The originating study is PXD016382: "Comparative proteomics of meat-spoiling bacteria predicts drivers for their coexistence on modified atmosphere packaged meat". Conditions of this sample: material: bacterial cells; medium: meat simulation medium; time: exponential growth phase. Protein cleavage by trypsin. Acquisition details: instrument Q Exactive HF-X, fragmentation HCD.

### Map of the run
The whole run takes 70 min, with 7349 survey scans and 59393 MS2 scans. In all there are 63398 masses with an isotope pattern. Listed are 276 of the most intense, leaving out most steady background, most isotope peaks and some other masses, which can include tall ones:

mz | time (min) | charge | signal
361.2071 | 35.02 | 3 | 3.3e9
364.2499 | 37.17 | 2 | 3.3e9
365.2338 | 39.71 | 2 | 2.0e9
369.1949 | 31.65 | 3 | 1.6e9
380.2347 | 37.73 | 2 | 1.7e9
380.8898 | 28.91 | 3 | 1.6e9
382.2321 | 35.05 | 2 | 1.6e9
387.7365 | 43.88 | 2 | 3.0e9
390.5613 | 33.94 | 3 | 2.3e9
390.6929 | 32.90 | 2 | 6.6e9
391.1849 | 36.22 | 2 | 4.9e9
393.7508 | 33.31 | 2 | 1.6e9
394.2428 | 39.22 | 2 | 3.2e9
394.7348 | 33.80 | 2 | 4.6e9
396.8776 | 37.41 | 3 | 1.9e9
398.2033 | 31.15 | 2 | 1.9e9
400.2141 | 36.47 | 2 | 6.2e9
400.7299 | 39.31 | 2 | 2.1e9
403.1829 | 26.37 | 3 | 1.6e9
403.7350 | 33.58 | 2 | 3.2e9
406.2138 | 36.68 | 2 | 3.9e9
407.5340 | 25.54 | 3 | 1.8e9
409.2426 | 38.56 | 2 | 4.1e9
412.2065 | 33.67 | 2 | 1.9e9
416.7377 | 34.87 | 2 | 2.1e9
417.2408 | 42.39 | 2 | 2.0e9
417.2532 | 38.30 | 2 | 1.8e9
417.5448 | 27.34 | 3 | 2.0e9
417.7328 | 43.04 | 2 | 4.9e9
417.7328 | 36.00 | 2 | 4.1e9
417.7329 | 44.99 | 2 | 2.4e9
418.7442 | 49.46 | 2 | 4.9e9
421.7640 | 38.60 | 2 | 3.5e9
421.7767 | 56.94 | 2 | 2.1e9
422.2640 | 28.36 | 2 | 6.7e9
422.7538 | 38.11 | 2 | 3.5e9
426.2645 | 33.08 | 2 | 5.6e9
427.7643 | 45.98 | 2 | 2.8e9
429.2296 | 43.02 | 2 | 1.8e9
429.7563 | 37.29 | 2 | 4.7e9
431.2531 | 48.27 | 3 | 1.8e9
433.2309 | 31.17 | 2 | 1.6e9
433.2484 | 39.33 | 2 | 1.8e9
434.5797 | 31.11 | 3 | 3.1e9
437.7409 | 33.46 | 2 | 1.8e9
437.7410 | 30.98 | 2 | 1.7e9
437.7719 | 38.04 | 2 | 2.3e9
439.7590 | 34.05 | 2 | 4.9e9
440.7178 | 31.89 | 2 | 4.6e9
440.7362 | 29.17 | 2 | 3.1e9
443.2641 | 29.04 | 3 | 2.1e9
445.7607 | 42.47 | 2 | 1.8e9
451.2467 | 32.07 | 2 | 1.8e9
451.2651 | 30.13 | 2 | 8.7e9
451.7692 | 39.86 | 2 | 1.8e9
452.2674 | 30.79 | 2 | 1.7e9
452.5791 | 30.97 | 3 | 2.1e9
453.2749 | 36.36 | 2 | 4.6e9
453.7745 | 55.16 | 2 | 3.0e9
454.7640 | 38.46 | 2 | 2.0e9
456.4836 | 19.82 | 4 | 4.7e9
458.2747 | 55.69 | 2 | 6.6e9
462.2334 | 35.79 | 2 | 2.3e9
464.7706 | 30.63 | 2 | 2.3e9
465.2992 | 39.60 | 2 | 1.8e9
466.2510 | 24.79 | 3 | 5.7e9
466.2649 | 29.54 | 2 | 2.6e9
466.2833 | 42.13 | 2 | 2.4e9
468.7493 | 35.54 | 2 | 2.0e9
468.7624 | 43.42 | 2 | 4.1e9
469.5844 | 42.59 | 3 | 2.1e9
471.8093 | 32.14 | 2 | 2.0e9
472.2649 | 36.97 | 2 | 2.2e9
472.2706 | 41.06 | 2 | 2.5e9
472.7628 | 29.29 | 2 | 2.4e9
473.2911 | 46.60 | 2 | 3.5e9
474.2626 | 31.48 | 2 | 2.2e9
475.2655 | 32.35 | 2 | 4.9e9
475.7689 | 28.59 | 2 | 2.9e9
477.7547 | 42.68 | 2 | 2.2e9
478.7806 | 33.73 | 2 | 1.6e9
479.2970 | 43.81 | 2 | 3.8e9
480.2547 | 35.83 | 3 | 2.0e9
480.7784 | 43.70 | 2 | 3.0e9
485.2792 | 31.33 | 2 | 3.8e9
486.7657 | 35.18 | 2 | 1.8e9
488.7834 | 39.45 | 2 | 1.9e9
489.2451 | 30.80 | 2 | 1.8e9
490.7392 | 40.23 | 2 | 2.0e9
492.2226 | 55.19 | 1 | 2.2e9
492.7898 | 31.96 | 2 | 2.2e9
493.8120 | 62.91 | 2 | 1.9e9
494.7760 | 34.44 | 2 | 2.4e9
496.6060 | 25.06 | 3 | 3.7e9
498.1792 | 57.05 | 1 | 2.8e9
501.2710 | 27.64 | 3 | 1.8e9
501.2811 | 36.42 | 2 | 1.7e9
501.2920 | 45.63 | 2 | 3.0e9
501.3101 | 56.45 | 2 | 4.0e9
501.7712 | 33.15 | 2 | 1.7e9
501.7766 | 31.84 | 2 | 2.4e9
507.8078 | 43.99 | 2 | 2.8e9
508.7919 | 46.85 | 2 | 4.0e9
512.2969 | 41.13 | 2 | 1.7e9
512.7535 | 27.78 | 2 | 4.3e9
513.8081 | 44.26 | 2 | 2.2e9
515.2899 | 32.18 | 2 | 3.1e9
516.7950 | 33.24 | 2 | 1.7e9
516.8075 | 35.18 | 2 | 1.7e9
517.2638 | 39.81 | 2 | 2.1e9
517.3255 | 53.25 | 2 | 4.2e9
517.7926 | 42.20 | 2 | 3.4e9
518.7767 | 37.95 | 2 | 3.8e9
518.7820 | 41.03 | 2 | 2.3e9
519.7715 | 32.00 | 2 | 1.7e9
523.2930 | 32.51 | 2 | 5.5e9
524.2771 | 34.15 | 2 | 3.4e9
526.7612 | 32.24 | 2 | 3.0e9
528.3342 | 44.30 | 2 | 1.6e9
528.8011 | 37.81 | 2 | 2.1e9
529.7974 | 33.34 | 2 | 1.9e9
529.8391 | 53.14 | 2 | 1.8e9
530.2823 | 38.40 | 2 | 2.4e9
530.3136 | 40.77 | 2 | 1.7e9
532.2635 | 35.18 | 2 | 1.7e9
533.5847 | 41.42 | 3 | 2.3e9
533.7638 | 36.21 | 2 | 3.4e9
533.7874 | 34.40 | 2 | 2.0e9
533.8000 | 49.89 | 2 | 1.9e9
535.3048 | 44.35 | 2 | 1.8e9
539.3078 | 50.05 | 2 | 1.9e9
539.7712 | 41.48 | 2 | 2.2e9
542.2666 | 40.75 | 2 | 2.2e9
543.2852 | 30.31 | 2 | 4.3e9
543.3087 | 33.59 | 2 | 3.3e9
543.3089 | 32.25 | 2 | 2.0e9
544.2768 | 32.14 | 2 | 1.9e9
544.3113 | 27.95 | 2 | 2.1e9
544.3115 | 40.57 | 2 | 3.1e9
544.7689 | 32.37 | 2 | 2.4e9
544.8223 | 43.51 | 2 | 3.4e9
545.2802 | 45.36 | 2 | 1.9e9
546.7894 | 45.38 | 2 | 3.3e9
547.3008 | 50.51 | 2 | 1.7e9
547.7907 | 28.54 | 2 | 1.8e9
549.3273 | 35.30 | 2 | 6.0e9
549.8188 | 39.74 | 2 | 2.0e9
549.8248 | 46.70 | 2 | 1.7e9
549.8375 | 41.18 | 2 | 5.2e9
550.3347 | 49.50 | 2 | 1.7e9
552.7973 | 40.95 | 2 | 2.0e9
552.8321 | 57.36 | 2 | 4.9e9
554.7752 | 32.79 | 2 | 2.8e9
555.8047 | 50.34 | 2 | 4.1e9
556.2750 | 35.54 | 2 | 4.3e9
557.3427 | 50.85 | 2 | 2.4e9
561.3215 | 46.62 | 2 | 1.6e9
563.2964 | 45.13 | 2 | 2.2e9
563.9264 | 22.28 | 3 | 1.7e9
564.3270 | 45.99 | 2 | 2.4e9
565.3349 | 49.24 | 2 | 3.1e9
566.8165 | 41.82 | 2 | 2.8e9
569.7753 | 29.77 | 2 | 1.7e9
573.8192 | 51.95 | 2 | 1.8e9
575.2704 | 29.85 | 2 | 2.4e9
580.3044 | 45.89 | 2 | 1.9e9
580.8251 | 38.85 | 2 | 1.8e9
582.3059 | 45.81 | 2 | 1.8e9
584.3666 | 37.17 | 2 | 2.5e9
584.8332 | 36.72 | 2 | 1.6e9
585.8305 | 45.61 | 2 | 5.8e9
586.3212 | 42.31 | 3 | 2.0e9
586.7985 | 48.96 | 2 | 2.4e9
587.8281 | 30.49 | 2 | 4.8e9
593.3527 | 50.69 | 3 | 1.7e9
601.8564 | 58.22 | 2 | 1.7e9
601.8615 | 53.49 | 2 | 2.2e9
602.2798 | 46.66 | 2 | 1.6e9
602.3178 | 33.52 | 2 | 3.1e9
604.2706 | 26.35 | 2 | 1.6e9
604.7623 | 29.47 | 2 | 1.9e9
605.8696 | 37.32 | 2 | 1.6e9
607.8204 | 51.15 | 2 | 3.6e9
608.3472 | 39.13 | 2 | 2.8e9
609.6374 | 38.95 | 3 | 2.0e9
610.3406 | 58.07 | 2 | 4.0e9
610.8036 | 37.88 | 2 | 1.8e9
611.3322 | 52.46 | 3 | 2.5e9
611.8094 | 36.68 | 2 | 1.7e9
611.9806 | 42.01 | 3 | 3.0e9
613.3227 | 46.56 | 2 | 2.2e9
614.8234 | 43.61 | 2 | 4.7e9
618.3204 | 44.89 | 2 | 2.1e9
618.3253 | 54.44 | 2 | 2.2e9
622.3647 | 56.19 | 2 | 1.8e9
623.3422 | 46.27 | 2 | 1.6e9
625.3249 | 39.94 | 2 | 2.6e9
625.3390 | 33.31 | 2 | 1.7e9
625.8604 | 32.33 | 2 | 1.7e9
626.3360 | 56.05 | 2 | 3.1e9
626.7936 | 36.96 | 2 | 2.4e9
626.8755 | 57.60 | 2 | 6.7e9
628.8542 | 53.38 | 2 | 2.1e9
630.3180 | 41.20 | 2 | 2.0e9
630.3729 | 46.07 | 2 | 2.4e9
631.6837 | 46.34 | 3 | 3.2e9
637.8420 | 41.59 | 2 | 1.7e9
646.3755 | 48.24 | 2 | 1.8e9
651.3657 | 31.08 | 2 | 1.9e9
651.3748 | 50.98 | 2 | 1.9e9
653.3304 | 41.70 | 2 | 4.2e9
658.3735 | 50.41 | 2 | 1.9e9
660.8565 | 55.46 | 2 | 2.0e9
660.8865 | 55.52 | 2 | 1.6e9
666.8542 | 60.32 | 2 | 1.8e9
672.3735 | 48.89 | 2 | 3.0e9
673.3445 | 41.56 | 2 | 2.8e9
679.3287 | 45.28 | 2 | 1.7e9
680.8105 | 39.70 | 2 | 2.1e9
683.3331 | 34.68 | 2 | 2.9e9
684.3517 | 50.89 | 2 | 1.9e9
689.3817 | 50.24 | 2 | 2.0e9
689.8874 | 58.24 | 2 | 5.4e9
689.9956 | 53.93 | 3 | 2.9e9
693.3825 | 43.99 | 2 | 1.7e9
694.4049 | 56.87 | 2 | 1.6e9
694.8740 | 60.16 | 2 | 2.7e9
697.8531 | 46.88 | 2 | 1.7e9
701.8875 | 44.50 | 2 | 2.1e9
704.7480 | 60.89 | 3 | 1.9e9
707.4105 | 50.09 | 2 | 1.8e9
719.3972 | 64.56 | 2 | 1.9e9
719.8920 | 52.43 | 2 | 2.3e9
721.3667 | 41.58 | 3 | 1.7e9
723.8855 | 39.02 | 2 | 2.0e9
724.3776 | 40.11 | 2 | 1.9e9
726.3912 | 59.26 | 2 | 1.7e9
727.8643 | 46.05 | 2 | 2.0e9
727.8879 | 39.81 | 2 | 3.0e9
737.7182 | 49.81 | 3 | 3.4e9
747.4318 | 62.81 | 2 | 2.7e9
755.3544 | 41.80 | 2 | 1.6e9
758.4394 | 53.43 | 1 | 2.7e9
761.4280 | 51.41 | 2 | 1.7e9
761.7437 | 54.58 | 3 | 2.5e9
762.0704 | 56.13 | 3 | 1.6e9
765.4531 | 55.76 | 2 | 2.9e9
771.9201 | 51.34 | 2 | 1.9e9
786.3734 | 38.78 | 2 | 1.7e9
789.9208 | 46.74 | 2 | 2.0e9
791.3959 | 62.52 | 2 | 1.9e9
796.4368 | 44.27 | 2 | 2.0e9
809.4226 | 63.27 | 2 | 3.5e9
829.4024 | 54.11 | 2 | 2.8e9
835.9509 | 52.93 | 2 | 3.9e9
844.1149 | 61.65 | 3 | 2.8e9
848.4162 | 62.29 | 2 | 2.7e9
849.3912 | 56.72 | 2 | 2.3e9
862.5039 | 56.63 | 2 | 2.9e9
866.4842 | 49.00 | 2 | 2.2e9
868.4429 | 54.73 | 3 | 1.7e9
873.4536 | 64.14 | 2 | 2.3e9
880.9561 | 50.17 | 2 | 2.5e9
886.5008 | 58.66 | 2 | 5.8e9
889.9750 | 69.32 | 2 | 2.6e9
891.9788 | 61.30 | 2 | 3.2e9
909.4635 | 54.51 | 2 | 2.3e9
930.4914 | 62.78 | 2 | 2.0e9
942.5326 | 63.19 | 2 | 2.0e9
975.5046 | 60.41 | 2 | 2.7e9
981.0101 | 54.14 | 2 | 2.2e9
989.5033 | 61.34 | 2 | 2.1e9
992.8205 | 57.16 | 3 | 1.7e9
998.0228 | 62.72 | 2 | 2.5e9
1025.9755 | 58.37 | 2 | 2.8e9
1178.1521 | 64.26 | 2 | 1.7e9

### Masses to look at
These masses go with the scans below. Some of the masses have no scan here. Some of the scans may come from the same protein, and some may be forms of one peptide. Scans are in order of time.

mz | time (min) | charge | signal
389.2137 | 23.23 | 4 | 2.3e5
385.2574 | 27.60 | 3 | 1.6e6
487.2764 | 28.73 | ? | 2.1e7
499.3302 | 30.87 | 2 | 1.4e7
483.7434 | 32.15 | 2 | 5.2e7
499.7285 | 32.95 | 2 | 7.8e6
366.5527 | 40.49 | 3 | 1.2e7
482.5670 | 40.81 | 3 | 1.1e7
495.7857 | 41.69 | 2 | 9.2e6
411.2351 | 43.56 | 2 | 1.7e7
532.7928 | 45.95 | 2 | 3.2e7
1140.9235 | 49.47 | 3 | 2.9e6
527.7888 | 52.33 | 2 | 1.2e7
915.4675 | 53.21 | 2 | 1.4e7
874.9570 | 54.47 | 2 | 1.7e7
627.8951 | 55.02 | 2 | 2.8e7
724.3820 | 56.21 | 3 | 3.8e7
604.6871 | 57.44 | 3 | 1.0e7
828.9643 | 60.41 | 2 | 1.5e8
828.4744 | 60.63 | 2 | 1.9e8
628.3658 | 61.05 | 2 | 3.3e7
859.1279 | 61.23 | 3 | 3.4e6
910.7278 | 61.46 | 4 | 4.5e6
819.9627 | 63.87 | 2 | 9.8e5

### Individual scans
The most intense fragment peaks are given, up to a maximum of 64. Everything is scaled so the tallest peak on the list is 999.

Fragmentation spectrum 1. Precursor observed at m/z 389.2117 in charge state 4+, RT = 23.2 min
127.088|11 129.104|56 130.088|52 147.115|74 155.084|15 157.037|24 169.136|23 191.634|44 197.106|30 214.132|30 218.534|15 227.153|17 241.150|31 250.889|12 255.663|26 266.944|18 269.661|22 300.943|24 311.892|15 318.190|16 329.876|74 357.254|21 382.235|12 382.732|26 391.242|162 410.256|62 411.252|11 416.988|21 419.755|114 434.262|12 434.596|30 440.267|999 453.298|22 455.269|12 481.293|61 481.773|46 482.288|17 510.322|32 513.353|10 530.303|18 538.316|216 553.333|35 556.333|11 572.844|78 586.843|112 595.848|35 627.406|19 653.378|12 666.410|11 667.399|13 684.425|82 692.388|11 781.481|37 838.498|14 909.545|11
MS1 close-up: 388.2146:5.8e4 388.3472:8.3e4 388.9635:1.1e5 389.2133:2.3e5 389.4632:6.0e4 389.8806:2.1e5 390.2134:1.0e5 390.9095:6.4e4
Putative peptide: unidentified

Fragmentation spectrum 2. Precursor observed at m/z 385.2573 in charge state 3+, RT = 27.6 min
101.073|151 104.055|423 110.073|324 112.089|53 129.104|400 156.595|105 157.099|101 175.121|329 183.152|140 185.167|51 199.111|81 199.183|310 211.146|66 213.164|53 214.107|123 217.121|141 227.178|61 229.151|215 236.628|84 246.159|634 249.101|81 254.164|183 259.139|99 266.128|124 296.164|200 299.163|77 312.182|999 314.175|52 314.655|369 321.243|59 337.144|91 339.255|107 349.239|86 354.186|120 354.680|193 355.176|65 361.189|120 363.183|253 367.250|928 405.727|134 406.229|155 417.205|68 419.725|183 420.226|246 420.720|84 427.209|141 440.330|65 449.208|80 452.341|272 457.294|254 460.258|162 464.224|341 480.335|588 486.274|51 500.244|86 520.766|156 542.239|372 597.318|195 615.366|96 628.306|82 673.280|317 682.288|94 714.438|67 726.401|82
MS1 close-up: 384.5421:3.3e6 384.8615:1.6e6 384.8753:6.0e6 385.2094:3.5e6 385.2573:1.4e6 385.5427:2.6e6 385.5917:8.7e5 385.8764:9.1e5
Putative peptide: KVIVVSAPGKR (confidence 90%)
Peaks accounted for: 112.09 = immonium R-NH3 | 175.12 = y1 | 211.15 = b2-NH3 | 229.15 = y4 2+ | 349.24 = b7 2+ | 440.33 = b4 | 457.29 = y4 | 615.37 = y6 | 714.44 = y7

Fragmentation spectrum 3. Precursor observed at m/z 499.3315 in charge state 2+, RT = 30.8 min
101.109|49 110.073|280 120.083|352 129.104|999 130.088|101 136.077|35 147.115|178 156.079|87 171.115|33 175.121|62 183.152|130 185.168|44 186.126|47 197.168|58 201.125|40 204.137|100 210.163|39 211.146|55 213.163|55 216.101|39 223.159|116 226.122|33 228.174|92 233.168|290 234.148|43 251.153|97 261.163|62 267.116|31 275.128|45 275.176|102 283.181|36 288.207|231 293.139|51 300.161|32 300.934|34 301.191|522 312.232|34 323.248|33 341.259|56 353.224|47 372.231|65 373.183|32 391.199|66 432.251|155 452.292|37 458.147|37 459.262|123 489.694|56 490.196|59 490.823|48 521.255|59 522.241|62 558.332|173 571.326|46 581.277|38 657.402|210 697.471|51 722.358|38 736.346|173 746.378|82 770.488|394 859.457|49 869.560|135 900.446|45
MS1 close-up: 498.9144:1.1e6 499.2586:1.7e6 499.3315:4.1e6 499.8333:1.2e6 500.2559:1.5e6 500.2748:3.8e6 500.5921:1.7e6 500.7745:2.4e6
Relative to scan 2, this peptide measures about 156.10 Da lighter. Shifted by that mass: that scan's y4 to 301.19 (y3 here), y6 to 459.26 (y5 here), y7 to 558.33 (y6 here).
Putative peptide: KVIVVSAPGK (confidence 99%)
Peaks accounted for: 101.11 = a1 | 129.10 = y1-H2O | 130.09 = y1-NH3 | 147.12 = y1 | 186.13 = y2-H2O | 204.14 = y2 | 210.16 = b2-H2O | 211.15 = b2-NH3 | 226.12 = internal APG | 228.17 = b2 | 283.18 = y3-H2O | 301.19 = y3 | 312.23 = internal VIV | 323.25 = b3-H2O | 341.26 = b3 | 372.23 = y4 | 459.26 = y5 | 558.33 = y6 | 657.40 = y7 | 697.47 = b7 | 770.49 = y8 | 869.56 = y9

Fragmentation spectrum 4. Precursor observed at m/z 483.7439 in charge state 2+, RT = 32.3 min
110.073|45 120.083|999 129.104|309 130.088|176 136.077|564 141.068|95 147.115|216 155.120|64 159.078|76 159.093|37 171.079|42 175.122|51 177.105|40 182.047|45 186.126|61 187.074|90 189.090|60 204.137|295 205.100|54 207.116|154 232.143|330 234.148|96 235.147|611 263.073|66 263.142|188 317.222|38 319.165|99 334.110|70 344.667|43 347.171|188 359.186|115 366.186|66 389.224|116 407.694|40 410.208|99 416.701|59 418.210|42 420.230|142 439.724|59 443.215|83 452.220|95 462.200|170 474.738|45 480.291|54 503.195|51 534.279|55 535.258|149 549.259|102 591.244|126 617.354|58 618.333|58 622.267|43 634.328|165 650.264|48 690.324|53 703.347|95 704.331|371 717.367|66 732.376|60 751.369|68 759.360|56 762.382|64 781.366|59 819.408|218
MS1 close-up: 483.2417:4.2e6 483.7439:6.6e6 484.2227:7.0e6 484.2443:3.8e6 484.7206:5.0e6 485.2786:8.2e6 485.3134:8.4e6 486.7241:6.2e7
Putative peptide: FGGSSLADGR (confidence 95%)
Peaks accounted for: 120.08 = immonium F | 175.12 = y1 | 177.11 = a2 | 205.10 = b2 | 232.14 = y2 | 344.67 = y7-NH3 2+ | 347.17 = y3 | 410.21 = y9 2+ | 418.21 = y4 | 474.74 = p-H2O 2+ | 618.33 = y6 | 762.38 = y8 | 819.41 = y9
Apparently also in the isolation window: FSDHYLGK, charge 2, m/z 483.74; its peaks: 147.12 = y1 | 204.14 = y2 | 317.22 = y3 | 480.29 = y4 | 650.26 = b5 | 732.38 = y6

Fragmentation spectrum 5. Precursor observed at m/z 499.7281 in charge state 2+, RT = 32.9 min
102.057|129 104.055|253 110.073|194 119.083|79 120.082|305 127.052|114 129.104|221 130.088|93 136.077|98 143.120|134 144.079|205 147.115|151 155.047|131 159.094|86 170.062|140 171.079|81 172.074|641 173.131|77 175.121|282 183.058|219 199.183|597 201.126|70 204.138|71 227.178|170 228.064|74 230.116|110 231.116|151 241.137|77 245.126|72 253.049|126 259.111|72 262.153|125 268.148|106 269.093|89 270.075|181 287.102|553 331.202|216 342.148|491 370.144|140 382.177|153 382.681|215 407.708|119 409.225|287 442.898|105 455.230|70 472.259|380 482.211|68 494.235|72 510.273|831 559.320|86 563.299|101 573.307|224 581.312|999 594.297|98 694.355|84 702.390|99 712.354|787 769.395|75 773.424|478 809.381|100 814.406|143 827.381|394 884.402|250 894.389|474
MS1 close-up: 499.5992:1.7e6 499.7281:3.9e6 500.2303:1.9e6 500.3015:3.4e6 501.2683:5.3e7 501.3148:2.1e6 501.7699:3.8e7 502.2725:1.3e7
Putative peptide: NGDMATFSR (confidence 99%)
Peaks accounted for: 104.06 = immonium M | 120.08 = immonium F | 144.08 = a2 | 155.05 = b2-NH3 | 172.07 = b2 | 175.12 = y1 | 245.13 = y2-NH3 | 262.15 = y2 | 269.09 = b3-H2O | 270.08 = b3-NH3 | 287.10 = b3 | 409.23 = y3 | 510.27 = y4 | 563.30 = y5-H2O | 581.31 = y5 | 712.35 = y6 | 827.38 = y7 | 884.40 = y8

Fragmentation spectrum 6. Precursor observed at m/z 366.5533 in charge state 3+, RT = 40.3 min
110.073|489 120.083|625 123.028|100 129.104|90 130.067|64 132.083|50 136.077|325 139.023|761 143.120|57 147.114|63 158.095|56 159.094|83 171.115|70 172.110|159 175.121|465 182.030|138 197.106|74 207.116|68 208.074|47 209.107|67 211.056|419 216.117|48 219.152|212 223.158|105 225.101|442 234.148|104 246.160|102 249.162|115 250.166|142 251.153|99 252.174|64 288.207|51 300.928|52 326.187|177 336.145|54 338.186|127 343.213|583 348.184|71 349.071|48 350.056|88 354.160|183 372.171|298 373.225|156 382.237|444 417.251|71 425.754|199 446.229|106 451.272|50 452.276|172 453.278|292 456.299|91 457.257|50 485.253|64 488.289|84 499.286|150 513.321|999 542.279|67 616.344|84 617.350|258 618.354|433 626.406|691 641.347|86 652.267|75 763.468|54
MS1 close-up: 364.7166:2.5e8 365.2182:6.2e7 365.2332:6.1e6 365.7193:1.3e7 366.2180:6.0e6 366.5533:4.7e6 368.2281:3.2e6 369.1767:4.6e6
Putative peptide: VFSHLGIPAR isolated at M+1 (confidence 99%)
Peaks accounted for: 110.07 = immonium H | 120.08 = immonium F | 143.12 = internal LG-CO | 158.10 = y1-NH3 | 171.12 = internal LG | 172.11 = y3 2+ | 175.12 = y1 | 197.11 = internal SH-CO | 219.15 = a2 | 223.16 = internal HL-CO | 225.10 = internal SH | 246.16 = y2 | 251.15 = internal HL | 326.19 = y3-NH3 | 338.19 = internal SHL | 343.21 = y3 | 354.16 = internal FSH-H2O | 372.17 = internal FSH | 382.24 = y7 2+ | 425.75 = y8 2+ | 456.30 = y4 | 499.29 = y9 2+ | 513.32 = y5 | 626.41 = y6 | 641.35 = b6 | 763.47 = y7

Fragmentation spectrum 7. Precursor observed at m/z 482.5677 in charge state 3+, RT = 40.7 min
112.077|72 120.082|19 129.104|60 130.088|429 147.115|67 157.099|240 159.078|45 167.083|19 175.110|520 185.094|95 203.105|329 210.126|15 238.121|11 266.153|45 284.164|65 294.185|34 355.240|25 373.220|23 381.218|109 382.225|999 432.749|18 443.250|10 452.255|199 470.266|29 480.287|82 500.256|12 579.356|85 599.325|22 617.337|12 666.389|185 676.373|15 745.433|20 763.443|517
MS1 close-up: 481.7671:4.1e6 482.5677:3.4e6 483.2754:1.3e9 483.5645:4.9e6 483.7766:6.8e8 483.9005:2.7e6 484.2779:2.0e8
Putative peptide: unknown

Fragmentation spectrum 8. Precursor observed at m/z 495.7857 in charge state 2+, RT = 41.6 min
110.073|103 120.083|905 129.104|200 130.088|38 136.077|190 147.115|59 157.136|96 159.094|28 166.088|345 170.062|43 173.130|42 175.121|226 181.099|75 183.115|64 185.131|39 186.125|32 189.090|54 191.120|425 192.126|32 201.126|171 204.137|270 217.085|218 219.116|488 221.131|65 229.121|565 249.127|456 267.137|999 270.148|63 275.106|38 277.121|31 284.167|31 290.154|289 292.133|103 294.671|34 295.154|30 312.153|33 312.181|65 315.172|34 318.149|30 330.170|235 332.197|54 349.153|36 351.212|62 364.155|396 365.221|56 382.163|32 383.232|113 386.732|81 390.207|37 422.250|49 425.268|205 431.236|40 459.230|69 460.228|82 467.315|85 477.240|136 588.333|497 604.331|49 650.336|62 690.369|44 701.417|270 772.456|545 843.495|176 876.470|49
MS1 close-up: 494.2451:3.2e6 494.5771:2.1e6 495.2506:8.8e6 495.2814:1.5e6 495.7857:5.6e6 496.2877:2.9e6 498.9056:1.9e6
Putative peptide: FAALYLHR (confidence 99%)
Peaks accounted for: 110.07 = immonium H | 120.08 = immonium F | 136.08 = immonium Y | 157.14 = internal AL-CO | 175.12 = y1 | 185.13 = internal AL | 191.12 = a2 | 192.13 = a2 iso1 | 219.12 = b2 | 290.15 = b3 | 294.67 = y4 2+ | 295.15 = y2-NH3 | 312.18 = y2 | 351.21 = y5 2+ | 386.73 = y6 2+ | 422.25 = y7 2+ | 425.27 = y3 | 588.33 = y4 | 701.42 = y5 | 772.46 = y6 | 843.50 = y7

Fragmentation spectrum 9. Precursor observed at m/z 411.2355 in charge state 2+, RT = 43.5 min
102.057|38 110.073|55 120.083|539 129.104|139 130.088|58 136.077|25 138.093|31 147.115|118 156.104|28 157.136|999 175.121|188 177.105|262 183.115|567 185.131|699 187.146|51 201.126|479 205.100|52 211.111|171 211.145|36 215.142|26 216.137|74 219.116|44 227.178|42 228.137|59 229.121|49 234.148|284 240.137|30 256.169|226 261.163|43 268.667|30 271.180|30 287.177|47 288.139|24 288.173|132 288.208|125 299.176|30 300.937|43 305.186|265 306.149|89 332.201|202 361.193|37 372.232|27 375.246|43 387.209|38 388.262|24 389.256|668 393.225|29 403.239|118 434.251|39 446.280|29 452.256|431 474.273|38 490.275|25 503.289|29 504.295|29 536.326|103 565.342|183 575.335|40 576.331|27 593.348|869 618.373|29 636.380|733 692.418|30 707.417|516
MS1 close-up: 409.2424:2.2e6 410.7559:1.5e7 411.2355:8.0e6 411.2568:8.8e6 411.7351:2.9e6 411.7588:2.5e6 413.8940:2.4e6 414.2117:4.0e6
Putative peptide: EVGFTLR (confidence 99%)
Peaks accounted for: 102.06 = a1 | 120.08 = immonium F | 175.12 = y1 | 201.13 = a2 | 211.11 = b2-H2O | 229.12 = b2 | 268.67 = y4 2+ | 271.18 = y2-NH3 | 288.14 = internal GFT-H2O | 288.17 = y5-H2O 2+ | 288.21 = y2 | 306.15 = internal GFT | 372.23 = y3-NH3 | 389.26 = y3 | 536.33 = y4 | 575.34 = y5-H2O | 593.35 = y5 | 692.42 = y6
Apparently also in the isolation window: LAAIFASK, charge 2, m/z 410.76; its peaks: 147.12 = y1 | 185.13 = b2 | 234.15 = y2 | 256.17 = b3 | 305.19 = y3 | 452.26 = y4 | 565.34 = y5 | 636.38 = y6 | 707.42 = y7

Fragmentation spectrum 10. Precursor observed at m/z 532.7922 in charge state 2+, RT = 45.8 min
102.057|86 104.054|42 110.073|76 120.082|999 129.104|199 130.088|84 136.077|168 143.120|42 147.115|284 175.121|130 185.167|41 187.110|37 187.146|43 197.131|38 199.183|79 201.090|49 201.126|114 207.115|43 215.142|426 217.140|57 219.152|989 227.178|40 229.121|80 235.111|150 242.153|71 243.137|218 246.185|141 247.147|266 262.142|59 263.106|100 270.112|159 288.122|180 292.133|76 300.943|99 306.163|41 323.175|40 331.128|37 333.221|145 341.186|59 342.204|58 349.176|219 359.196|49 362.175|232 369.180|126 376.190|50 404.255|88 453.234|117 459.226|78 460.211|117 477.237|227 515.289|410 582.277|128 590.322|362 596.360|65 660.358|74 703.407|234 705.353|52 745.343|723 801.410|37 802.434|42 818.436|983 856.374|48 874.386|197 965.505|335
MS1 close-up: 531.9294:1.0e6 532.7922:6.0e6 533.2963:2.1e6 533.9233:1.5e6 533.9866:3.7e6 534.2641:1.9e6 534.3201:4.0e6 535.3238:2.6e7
Putative peptide: VFDIIQSDK (confidence 99%)
Peaks accounted for: 120.08 = immonium F | 129.10 = y1-H2O | 130.09 = y1-NH3 | 147.12 = y1 | 199.18 = internal II-CO | 201.13 = internal DI-CO | 219.15 = a2 | 227.18 = internal II | 229.12 = internal DI | 235.11 = internal FD-CO | 242.15 = internal IQ | 247.15 = b2 | 262.14 = y2 | 263.11 = internal FD | 331.13 = internal QSD | 342.20 = internal DII | 349.18 = y3 | 362.18 = b3 | 376.19 = internal FDI | 459.23 = y4-H2O | 460.21 = y4-NH3 | 477.24 = y4 | 590.32 = y5 | 703.41 = y6 | 801.41 = y7-NH3 | 818.44 = y7 | 965.51 = y8

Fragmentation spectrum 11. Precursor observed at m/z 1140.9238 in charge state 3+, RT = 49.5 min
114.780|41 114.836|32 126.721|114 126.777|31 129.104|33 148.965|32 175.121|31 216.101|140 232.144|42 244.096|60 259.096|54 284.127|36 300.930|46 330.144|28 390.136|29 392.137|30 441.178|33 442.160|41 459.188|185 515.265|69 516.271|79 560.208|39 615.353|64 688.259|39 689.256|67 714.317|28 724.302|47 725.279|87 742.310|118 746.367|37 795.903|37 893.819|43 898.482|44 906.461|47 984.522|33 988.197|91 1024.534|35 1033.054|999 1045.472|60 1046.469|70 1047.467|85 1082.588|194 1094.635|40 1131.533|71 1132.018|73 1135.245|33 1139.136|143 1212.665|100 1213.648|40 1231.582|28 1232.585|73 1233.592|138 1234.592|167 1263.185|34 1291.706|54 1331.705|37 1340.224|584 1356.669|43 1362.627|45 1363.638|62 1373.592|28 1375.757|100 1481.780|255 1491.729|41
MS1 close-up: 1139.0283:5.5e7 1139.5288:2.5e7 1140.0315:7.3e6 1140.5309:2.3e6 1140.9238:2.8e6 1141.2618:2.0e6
Putative peptide: NTNEPDAPGTFIVPPTEVQQTRPVTGIANSNR (confidence 90%)
Peaks accounted for: 175.12 = y1 | 216.10 = b2 | 244.10 = internal NE | 284.13 = internal PDA | 330.14 = b3 | 441.18 = b4-H2O | 442.16 = b4-NH3 | 459.19 = b4 | 615.35 = internal PGTFIV | 714.32 = a7 | 724.30 = b7-H2O | 725.28 = b7-NH3 | 742.31 = b7 | 984.52 = y18 2+ | 1024.53 = y19-NH3 2+ | 1033.05 = y19 2+ | 1082.59 = y20 2+ | 1135.25 = p-NH3 3+ | 1139.14 = y21 2+ | 1212.67 = y22 2+ | 1263.19 = y23 2+ | 1291.71 = y24 2+ | 1331.71 = y25-NH3 2+ | 1340.22 = y25 2+ | 1356.67 = b13 | 1375.76 = y26 2+ | 1481.78 = y28 2+

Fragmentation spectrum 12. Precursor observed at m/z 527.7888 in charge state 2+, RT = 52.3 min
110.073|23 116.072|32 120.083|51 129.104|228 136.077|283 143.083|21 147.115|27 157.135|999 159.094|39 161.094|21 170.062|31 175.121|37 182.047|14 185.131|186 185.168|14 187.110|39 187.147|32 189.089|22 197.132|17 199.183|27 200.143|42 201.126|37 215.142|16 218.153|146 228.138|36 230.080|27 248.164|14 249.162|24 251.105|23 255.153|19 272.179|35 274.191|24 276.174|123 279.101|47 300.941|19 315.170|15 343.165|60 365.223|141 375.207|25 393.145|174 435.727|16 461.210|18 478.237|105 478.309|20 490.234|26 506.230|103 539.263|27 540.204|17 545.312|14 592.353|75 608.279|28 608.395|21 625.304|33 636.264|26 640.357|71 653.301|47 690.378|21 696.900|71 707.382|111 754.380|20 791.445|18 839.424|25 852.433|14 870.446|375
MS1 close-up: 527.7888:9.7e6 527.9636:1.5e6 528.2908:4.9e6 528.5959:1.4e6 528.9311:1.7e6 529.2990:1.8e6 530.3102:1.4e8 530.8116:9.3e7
Putative peptide: AIYDNIFKA (confidence 99%)
Peaks accounted for: 120.08 = immonium F | 136.08 = immonium Y | 157.14 = a2 | 185.13 = b2 | 200.14 = y2-H2O | 201.13 = y2-NH3 | 218.15 = y2 | 228.14 = internal NI | 230.08 = internal DN | 251.11 = internal YD-CO | 276.17 = internal FK | 279.10 = internal YD | 343.17 = internal DNI | 365.22 = y3 | 375.21 = internal NIF | 393.15 = internal YDN | 435.73 = y7 2+ | 478.31 = y4 | 490.23 = internal DNIF | 506.23 = internal IYDN | 592.35 = y5 | 707.38 = y6 | 852.43 = y7-H2O | 870.45 = y7

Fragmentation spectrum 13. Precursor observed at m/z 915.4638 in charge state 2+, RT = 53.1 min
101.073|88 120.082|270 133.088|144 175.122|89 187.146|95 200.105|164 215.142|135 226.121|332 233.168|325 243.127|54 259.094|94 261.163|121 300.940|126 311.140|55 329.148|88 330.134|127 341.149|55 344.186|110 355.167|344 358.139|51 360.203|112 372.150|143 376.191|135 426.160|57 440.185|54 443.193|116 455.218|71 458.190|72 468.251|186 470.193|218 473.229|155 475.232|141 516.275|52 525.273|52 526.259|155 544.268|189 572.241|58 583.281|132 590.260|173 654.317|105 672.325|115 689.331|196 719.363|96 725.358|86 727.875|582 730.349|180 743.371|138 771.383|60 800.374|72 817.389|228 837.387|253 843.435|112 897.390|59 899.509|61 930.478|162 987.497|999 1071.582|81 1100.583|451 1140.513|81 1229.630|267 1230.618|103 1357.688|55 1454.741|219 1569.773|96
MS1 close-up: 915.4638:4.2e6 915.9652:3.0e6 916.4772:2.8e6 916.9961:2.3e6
Putative peptide: FIDPQEIGLQVDDNAR (confidence 99%)
Peaks accounted for: 101.07 = immonium Q | 120.08 = immonium F | 175.12 = y1 | 226.12 = internal PQ | 233.17 = a2 | 261.16 = b2 | 330.13 = internal VDD | 341.15 = internal DPQ | 355.17 = internal PQE | 360.20 = y3 | 376.19 = b3 | 468.25 = internal PQEI | 470.19 = internal DPQE | 475.23 = y4 | 525.27 = internal PQEIG | 590.26 = y5 | 689.33 = y6 | 719.36 = y13-NH3 2+ | 727.88 = y13 2+ | 730.35 = b6 | 817.39 = y7 | 843.44 = b7 | 930.48 = y8 | 987.50 = y9 | 1100.58 = y10 | 1229.63 = y11 | 1357.69 = y12 | 1454.74 = y13 | 1569.77 = y14

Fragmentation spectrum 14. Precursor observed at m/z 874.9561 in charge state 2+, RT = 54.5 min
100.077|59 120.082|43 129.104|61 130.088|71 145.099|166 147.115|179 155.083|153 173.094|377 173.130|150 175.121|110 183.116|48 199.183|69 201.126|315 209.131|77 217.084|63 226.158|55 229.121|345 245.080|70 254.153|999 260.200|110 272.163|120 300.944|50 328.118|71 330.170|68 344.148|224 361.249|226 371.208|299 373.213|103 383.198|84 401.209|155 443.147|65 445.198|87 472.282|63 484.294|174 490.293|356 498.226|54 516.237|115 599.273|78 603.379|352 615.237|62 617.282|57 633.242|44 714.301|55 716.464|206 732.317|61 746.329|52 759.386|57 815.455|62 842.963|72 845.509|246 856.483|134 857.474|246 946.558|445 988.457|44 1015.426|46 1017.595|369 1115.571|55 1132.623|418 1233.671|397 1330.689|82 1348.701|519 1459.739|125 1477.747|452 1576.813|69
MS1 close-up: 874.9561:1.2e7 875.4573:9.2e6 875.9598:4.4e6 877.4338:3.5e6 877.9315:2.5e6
Putative peptide: ATVEDTDATEIIETIK (confidence 99%)
Peaks accounted for: 129.10 = y1-H2O | 130.09 = y1-NH3 | 145.10 = a2 | 147.12 = y1 | 155.08 = b2-H2O | 173.09 = b2 | 173.13 = internal TV-CO | 183.12 = internal TV-H2O | 201.13 = internal TV | 217.08 = internal DT | 229.12 = internal VE | 245.08 = internal ED | 254.15 = b3-H2O | 260.20 = y2 | 272.16 = b3 | 330.17 = internal TVE | 344.15 = internal VED | 361.25 = y3 | 373.21 = a4 | 383.20 = b4-H2O | 401.21 = b4 | 445.20 = internal TVED | 472.28 = y4-H2O | 490.29 = y4 | 498.23 = b5-H2O | 516.24 = b5 | 599.27 = b6-H2O | 603.38 = y5 | 617.28 = b6 | 714.30 = b7-H2O | 716.46 = y6 | 732.32 = b7 | 845.51 = y7 | 946.56 = y8 | 1015.43 = b10-H2O | 1017.60 = y9 | 1132.62 = y10 | 1233.67 = y11 | 1330.69 = y12-H2O | 1348.70 = y12 | 1459.74 = y13-H2O | 1477.75 = y13 | 1576.81 = y14

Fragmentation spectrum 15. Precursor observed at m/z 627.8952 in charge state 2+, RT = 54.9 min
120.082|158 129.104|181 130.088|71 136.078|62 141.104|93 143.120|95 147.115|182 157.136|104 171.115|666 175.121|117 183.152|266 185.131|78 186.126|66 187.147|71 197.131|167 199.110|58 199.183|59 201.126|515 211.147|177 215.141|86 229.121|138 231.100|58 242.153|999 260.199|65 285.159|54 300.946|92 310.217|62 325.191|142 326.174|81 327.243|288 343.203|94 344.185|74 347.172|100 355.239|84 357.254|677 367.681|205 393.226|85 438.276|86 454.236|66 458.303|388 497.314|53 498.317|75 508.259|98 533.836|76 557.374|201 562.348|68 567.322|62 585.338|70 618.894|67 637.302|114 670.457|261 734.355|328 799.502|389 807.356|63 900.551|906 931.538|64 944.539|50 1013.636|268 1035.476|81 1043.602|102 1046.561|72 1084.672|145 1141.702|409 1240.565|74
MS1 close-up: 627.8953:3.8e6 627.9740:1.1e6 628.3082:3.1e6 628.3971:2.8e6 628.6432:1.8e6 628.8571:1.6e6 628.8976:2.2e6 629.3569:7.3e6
Putative peptide: IGALTEIVTPLK (confidence 99%)
Peaks accounted for: 129.10 = y1-H2O | 130.09 = y1-NH3 | 143.12 = a2 | 147.12 = y1 | 157.14 = internal AL-CO | 171.12 = b2 | 183.15 = internal PL-CO | 185.13 = internal AL | 187.15 = internal LT-CO | 197.13 = internal LT-H2O | 199.11 = internal TP | 201.13 = internal VT | 211.15 = internal PL | 215.14 = internal LT | 231.10 = internal TE | 242.15 = b3 | 260.20 = y2 | 326.17 = internal LTE-H2O | 327.24 = a4 | 343.20 = internal GALT | 344.19 = internal LTE | 355.24 = b4 | 357.25 = y3 | 438.28 = b5-H2O | 458.30 = y4 | 498.32 = y9-H2O 2+ | 533.84 = y10-H2O 2+ | 557.37 = y5 | 562.35 = y11-H2O 2+ | 567.32 = b6-H2O | 618.89 = p-H2O 2+ | 670.46 = y6 | 799.50 = y7 | 900.55 = y8 | 1013.64 = y9 | 1084.67 = y10 | 1141.70 = y11
Apparently also in the isolation window: DILDGKYDDLPEDAFR, charge 3, m/z 627.97; its peaks: 175.12 = y1 | 229.12 = b2 | 508.26 = y4 | 637.30 = y5 | 734.36 = y6 | 1035.48 = b9 | 1240.57 = y10

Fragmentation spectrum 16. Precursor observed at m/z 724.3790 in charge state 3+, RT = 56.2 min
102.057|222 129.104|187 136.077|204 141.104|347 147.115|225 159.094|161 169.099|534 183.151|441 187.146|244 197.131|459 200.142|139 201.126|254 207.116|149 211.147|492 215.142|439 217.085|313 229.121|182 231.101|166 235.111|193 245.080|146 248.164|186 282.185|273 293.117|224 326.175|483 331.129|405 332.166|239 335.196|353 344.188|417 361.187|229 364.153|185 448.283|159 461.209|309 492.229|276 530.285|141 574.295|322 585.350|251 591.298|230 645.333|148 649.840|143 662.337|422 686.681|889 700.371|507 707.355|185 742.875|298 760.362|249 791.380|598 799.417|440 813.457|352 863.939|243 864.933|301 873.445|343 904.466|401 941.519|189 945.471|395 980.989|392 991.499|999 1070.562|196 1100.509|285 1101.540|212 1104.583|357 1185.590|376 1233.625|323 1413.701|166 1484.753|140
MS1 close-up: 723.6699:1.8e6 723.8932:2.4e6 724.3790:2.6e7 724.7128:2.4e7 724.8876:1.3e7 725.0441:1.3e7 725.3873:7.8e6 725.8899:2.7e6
Putative peptide: LPAYELADIDEQIDHLSTK (confidence 99%)
Peaks accounted for: 102.06 = immonium E | 129.10 = y1-H2O | 136.08 = immonium Y | 147.12 = y1 | 183.15 = a2 | 211.15 = b2 | 248.16 = y2 | 282.19 = b3 | 332.17 = internal PAY | 335.20 = y3 | 364.15 = internal AYE | 448.28 = y4 | 461.21 = internal PAYE | 574.30 = b5 | 645.33 = internal PAYELA | 649.84 = y11 2+ | 686.68 = y18 3+ | 700.37 = y6 | 707.36 = y12 2+ | 742.88 = y13 2+ | 799.42 = y14 2+ | 813.46 = y7 | 863.94 = y15 2+ | 873.45 = b8 | 941.52 = y8 | 945.47 = y16 2+ | 980.99 = y17 2+ | 1070.56 = y9 | 1185.59 = y10 | 1413.70 = y12 | 1484.75 = y13
Apparently also in the isolation window: ITELSLEAVMGER, charge 2, m/z 724.39; its peaks: 215.14 = b2 | 344.19 = b3 | 361.19 = y3 | 492.23 = y4 | 591.30 = y5 | 662.34 = y6 | 791.38 = y7 | 904.47 = y8 | 991.50 = y9 | 1104.58 = y10 | 1233.63 = y11

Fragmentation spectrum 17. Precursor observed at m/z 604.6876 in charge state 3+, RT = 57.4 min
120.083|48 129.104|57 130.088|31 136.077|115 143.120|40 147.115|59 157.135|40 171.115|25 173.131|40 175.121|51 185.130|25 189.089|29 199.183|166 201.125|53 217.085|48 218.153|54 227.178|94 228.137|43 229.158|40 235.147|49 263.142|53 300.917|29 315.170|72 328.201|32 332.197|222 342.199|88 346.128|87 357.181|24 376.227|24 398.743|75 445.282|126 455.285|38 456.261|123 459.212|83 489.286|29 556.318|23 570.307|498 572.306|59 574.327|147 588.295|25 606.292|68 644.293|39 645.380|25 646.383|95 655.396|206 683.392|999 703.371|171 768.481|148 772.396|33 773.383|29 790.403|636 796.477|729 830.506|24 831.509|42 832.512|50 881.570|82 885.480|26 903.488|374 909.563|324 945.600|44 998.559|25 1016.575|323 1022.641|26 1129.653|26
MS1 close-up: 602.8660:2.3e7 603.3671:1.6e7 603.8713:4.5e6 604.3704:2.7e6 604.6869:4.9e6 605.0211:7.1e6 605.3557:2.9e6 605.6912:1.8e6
Putative peptide: RALDNLIILSEEINAK (confidence 99%)
Peaks accounted for: 129.10 = y1-H2O | 130.09 = y1-NH3 | 147.12 = y1 | 157.14 = internal AL-CO | 185.13 = internal AL | 189.09 = internal SE-CO | 199.18 = internal LI-CO | 201.13 = y2-NH3 | 217.09 = internal SE | 218.15 = y2 | 227.18 = internal LI | 228.14 = internal NL | 315.17 = y3-NH3 | 332.20 = y3 | 342.20 = b6 2+ | 346.13 = internal SEE | 357.18 = internal EIN | 398.74 = b7 2+ | 445.28 = y4 | 455.29 = b8 2+ | 456.26 = b4 | 459.21 = internal LSEE | 556.32 = y5-H2O | 570.31 = b5 | 574.33 = y5 | 655.40 = a6 | 683.39 = b6 | 703.37 = y6 | 768.48 = a7 | 772.40 = y7-H2O | 773.38 = y7-NH3 | 790.40 = y7 | 796.48 = b7 | 881.57 = a8 | 885.48 = y8-H2O | 903.49 = y8 | 909.56 = b8 | 998.56 = y9-H2O | 1016.58 = y9 | 1022.64 = b9 | 1129.65 = y10

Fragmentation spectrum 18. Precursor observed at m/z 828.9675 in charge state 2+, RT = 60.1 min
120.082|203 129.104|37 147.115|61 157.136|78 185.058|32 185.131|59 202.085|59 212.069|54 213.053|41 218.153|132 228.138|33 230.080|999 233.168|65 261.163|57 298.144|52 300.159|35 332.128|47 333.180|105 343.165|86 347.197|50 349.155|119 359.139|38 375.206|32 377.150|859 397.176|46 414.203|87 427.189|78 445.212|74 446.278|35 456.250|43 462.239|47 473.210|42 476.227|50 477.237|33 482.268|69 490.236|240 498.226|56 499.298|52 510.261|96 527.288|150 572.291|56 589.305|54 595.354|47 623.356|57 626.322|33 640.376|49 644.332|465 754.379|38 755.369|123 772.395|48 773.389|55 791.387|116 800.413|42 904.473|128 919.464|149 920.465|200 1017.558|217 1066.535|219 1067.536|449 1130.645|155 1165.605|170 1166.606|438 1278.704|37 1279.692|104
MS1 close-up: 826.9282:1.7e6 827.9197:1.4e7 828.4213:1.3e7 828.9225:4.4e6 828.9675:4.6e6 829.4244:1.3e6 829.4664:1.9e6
Putative peptide: ALDNLIILSEEIN[+0.9840]AK (confidence 99%)
Peaks accounted for: 129.10 = y1-H2O | 147.12 = y1 | 157.14 = a2 | 185.13 = b2 | 218.15 = y2 | 300.16 = b3 | 333.18 = y3 | 397.18 = b4-NH3 | 414.20 = b4 | 510.26 = b5-NH3 | 527.29 = b5 | 640.38 = b6 | 791.39 = y7 | 904.47 = y8 | 1017.56 = y9 | 1130.65 = y10

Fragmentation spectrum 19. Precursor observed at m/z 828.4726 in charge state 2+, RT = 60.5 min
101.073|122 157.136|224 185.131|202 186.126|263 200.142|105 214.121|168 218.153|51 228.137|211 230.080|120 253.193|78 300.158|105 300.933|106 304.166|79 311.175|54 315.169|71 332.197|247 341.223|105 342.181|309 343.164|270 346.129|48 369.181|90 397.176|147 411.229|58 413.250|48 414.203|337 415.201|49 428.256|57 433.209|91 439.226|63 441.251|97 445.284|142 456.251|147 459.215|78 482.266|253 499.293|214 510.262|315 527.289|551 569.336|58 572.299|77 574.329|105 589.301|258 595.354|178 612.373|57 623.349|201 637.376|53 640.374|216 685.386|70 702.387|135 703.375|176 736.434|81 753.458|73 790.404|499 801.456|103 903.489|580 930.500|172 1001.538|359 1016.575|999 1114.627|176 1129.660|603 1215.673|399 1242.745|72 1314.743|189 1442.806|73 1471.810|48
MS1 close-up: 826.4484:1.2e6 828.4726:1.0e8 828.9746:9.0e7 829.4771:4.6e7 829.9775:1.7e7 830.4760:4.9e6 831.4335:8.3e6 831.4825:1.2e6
Against scan 18, this peptide measures about 0.99 Da lighter. Shared peaks include scan 18's b2, b3, b4, b5, b6 and y2. Shifted by that mass: that scan's y3 to 332.20, y7 to 790.40, y8 to 903.49, y9 to 1016.58, y10 to 1129.66.
Putative peptide: ALDNLIILSEEINAK (confidence 99%)
Peaks accounted for: 157.14 = a2 | 185.13 = b2 | 200.14 = y2-H2O | 218.15 = y2 | 228.14 = internal NL | 230.08 = internal DN | 300.16 = b3 | 315.17 = y3-NH3 | 332.20 = y3 | 341.22 = internal NLI | 343.16 = internal LDN | 346.13 = internal SEE | 397.18 = b4-NH3 | 414.20 = b4 | 428.26 = y4-NH3 | 445.28 = y4 | 456.25 = internal LDNL | 459.22 = internal LSEE | 499.29 = a5 | 510.26 = b5-NH3 | 527.29 = b5 | 574.33 = y5 | 623.35 = b6-NH3 | 640.37 = b6 | 703.38 = y6 | 736.43 = b7-NH3 | 753.46 = b7 | 790.40 = y7 | 903.49 = y8 | 1016.58 = y9 | 1129.66 = y10 | 1242.75 = y11 | 1471.81 = y13
Apparently also in the isolation window: NVQVTLAEVLGVEER, charge 2, m/z 828.46; its peaks: 214.12 = b2 | 304.17 = y2 | 342.18 = b3 | 433.21 = y3 | 441.25 = b4 | 589.30 = y5 | 702.39 = y6 | 801.46 = y7 | 930.50 = y8 | 1001.54 = y9 | 1114.63 = y10 | 1215.67 = y11 | 1314.74 = y12 | 1442.81 = y13

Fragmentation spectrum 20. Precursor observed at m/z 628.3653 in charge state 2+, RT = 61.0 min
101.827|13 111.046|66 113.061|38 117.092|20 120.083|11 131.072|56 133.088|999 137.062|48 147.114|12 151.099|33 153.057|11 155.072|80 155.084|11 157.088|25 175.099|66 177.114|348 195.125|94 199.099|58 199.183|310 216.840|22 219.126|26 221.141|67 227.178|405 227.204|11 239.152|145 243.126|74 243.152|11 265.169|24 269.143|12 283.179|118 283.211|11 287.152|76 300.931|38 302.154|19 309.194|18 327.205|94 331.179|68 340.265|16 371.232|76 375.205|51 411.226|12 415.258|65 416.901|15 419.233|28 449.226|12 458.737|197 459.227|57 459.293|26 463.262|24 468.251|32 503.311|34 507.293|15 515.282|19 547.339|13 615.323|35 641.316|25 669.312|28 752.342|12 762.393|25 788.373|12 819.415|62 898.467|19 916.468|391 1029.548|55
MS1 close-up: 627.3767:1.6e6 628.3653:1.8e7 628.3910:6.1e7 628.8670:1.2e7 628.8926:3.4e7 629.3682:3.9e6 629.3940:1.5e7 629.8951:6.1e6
Putative peptide: LIIPGFFGYTK (confidence 99%)
Peaks accounted for: 120.08 = immonium F | 147.11 = y1 | 199.18 = a2 | 227.18 = b2 | 302.15 = internal PGF | 340.27 = b3 | 411.23 = y3 | 449.23 = internal PGFF | 458.74 = y8 2+ | 468.25 = y4 | 515.28 = y9 2+ | 615.32 = y5 | 669.31 = internal PGFFGY | 762.39 = y6 | 819.42 = y7 | 898.47 = y8-H2O | 916.47 = y8 | 1029.55 = y9

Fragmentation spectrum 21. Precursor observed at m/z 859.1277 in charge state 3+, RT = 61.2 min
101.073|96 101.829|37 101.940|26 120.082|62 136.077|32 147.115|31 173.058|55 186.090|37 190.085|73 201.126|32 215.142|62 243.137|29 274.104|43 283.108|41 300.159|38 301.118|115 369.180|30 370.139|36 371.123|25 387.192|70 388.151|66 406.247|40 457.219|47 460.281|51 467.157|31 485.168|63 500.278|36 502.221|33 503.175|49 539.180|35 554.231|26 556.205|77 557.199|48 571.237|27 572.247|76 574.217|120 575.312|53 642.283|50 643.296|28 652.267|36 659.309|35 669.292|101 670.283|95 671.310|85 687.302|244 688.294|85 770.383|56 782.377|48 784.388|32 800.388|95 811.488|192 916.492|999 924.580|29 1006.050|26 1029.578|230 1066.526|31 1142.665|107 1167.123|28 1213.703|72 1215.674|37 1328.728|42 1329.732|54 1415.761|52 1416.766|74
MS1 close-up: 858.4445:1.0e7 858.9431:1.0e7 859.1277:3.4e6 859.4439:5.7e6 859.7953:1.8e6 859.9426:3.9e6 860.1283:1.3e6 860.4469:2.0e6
Putative peptide: ELSYAGFAVFHDEAIIPAIQGGIR isolated at M+1 (confidence 40%)
Peaks accounted for: 101.07 = immonium Q | 120.08 = immonium F | 136.08 = immonium Y | 215.14 = a2 | 243.14 = b2 | 406.25 = y8 2+ | 811.49 = y8 | 924.58 = y9 | 1006.05 = y19 2+

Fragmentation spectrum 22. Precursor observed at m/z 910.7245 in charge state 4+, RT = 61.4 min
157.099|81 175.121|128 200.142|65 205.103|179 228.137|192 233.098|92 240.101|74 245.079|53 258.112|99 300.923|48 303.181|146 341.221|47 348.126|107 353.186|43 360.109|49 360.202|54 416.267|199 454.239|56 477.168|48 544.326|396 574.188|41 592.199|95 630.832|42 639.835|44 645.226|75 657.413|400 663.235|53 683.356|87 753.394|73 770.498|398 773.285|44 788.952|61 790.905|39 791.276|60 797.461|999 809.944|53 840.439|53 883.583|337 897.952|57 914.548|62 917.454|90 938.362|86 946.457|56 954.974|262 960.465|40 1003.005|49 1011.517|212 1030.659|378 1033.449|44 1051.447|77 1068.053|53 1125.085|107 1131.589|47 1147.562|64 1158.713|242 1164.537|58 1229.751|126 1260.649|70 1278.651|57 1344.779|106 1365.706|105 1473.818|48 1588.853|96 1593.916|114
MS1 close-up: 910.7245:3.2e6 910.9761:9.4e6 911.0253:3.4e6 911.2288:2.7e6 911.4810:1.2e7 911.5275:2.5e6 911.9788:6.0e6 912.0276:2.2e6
Putative peptide: EQLTIWHEQLINIINDVNTPHTLGGITNDANR (confidence 90%)
Peaks accounted for: 175.12 = y1 | 228.14 = internal LGG | 240.10 = b2-H2O | 258.11 = b2 | 341.22 = internal LIN | 353.19 = b3-H2O | 360.20 = y3 | 454.24 = b4-H2O | 630.83 = b10-H2O 2+ | 639.84 = b10 2+ | 683.36 = y13 2+ | 753.39 = b12 2+ | 790.91 = y15 2+ | 809.94 = b13 2+ | 840.44 = y16 2+ | 897.95 = y17 2+ | 917.45 = y9 | 946.46 = y18-NH3 2+ | 954.97 = y18 2+ | 1003.01 = y19-NH3 2+ | 1011.52 = y19 2+ | 1068.05 = y20 2+ | 1125.09 = y21 2+ | 1131.59 = y11 | 1147.56 = b9-H2O | 1260.65 = b10-H2O | 1365.71 = y13

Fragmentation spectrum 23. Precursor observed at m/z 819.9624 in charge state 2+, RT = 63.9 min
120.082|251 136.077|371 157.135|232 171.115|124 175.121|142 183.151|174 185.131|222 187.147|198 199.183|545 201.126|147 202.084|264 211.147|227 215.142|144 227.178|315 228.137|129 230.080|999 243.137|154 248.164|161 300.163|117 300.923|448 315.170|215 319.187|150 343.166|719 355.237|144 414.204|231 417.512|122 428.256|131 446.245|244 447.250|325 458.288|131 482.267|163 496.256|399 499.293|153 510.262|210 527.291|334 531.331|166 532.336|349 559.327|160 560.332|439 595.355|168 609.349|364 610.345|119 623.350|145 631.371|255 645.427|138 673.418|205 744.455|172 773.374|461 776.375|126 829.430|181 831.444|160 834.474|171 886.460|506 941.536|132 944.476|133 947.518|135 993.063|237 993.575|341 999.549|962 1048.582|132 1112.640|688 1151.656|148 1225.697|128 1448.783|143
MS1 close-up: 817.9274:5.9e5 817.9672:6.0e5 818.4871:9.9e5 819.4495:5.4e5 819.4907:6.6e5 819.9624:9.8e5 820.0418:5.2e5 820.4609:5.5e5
Compared with scan 19, the neutral mass is about 17.02 Da lighter. The peaks in common include scan 19's b2, b3, b4 and b5. Moved by the same mass: that scan's y3 to 315.17, y4 to 428.26, y7 to 773.37, y8 to 886.46, y9 to 999.55.
Putative peptide: ALDNLIILSEEIN[-17.0265]AK (confidence 60%)
Peaks accounted for: 157.14 = a2 | 185.13 = b2 | 201.13 = y2-NH3 | 300.16 = b3 | 315.17 = y3 | 343.17 = internal LDN | 414.20 = b4 | 428.26 = y4 | 499.29 = a5 | 510.26 = b5-NH3 | 527.29 = b5 | 623.35 = b6-NH3 | 773.37 = y7 | 886.46 = y8 | 999.55 = y9 | 1112.64 = y10

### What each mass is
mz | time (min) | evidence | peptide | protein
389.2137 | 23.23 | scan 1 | no label | -
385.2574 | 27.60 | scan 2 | KVIVVSAPGKR | Aspartokinase (A0A9Q3SWE8)
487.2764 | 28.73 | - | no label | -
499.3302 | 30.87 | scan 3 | KVIVVSAPGK | Aspartokinase (A0A9Q3SWE8)
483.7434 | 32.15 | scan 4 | FGGSSLADGR | Aspartokinase (A0A9Q3SWE8)
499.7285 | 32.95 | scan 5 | NGDMATFSR | Aspartokinase (A0A9Q3SWE8)
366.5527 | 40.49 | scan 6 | VFSHLGIPAR isolated at M+1 | Aspartokinase (A0A9Q3SWE8)
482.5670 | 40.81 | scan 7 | no label | -
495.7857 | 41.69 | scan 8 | FAALYLHR | Aspartokinase (A0A9Q3SWE8)
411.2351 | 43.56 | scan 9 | EVGFTLR | Aspartokinase (A0A9Q3SWE8)
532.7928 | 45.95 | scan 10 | VFDIIQSDK | Aspartokinase (A0A9Q3SWE8)
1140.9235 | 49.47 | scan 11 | NTNEPDAPGTFIVPPTEVQQTRPVTGIANSNR | Aspartokinase (A0A9Q3SWE8)
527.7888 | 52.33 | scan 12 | AIYDNIFKA | Aspartokinase (A0A9Q3SWE8)
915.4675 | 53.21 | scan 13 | FIDPQEIGLQVDDNAR | Aspartokinase (A0A9Q3SWE8)
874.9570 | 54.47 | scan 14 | ATVEDTDATEIIETIK | Aspartokinase (A0A9Q3SWE8)
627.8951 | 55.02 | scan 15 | IGALTEIVTPLK | Aspartokinase (A0A9Q3SWE8)
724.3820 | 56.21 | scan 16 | LPAYELADIDEQIDHLSTK | Aspartokinase (A0A9Q3SWE8)
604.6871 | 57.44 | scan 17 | RALDNLIILSEEINAK | Uncharacterized protein (A0A9Q3SYM5)
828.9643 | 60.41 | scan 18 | ALDNLIILSEEIN[+0.9840]AK | Uncharacterized protein (A0A9Q3SYM5)
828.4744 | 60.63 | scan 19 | ALDNLIILSEEINAK | Uncharacterized protein (A0A9Q3SYM5)
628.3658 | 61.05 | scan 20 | LIIPGFFGYTK | Aspartokinase (A0A9Q3SWE8)
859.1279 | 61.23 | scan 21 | ELSYAGFAVFHDEAIIPAIQGGIR isolated at M+1 (only a guess) | Aspartokinase (A0A9Q3SWE8), if the peptide is right
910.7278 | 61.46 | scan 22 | EQLTIWHEQLINIINDVNTPHTLGGITNDANR | Uncharacterized protein (A0A9Q3SYM5)
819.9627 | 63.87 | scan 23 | ALDNLIILSEEIN[-17.0265]AK (uncertain) | Uncharacterized protein (A0A9Q3SYM5), if the peptide is right

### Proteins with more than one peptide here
- Scans 2, 3, 4, 5, 6, 8, 9, 10, 11, 12, 13, 14, 15, 16 and 20: 15 peptides of Aspartokinase (C122C_0616, A0A9Q3SWE8). These scans cover residues 6-15, 20-28, 31-41, 58-73, 85-103, 130-155, 178-197, 277-316, 322-328, 400-411 and 444-452 of its 452 residues. Scan 21 may belong here too.
- Scans 17, 18, 19 and 22: 3 peptides of Uncharacterized protein (C122C_0434, A0A9Q3SYM5). These scans cover residues 5-36 and 45-60 of its 63 residues. Scan 23 may belong here too.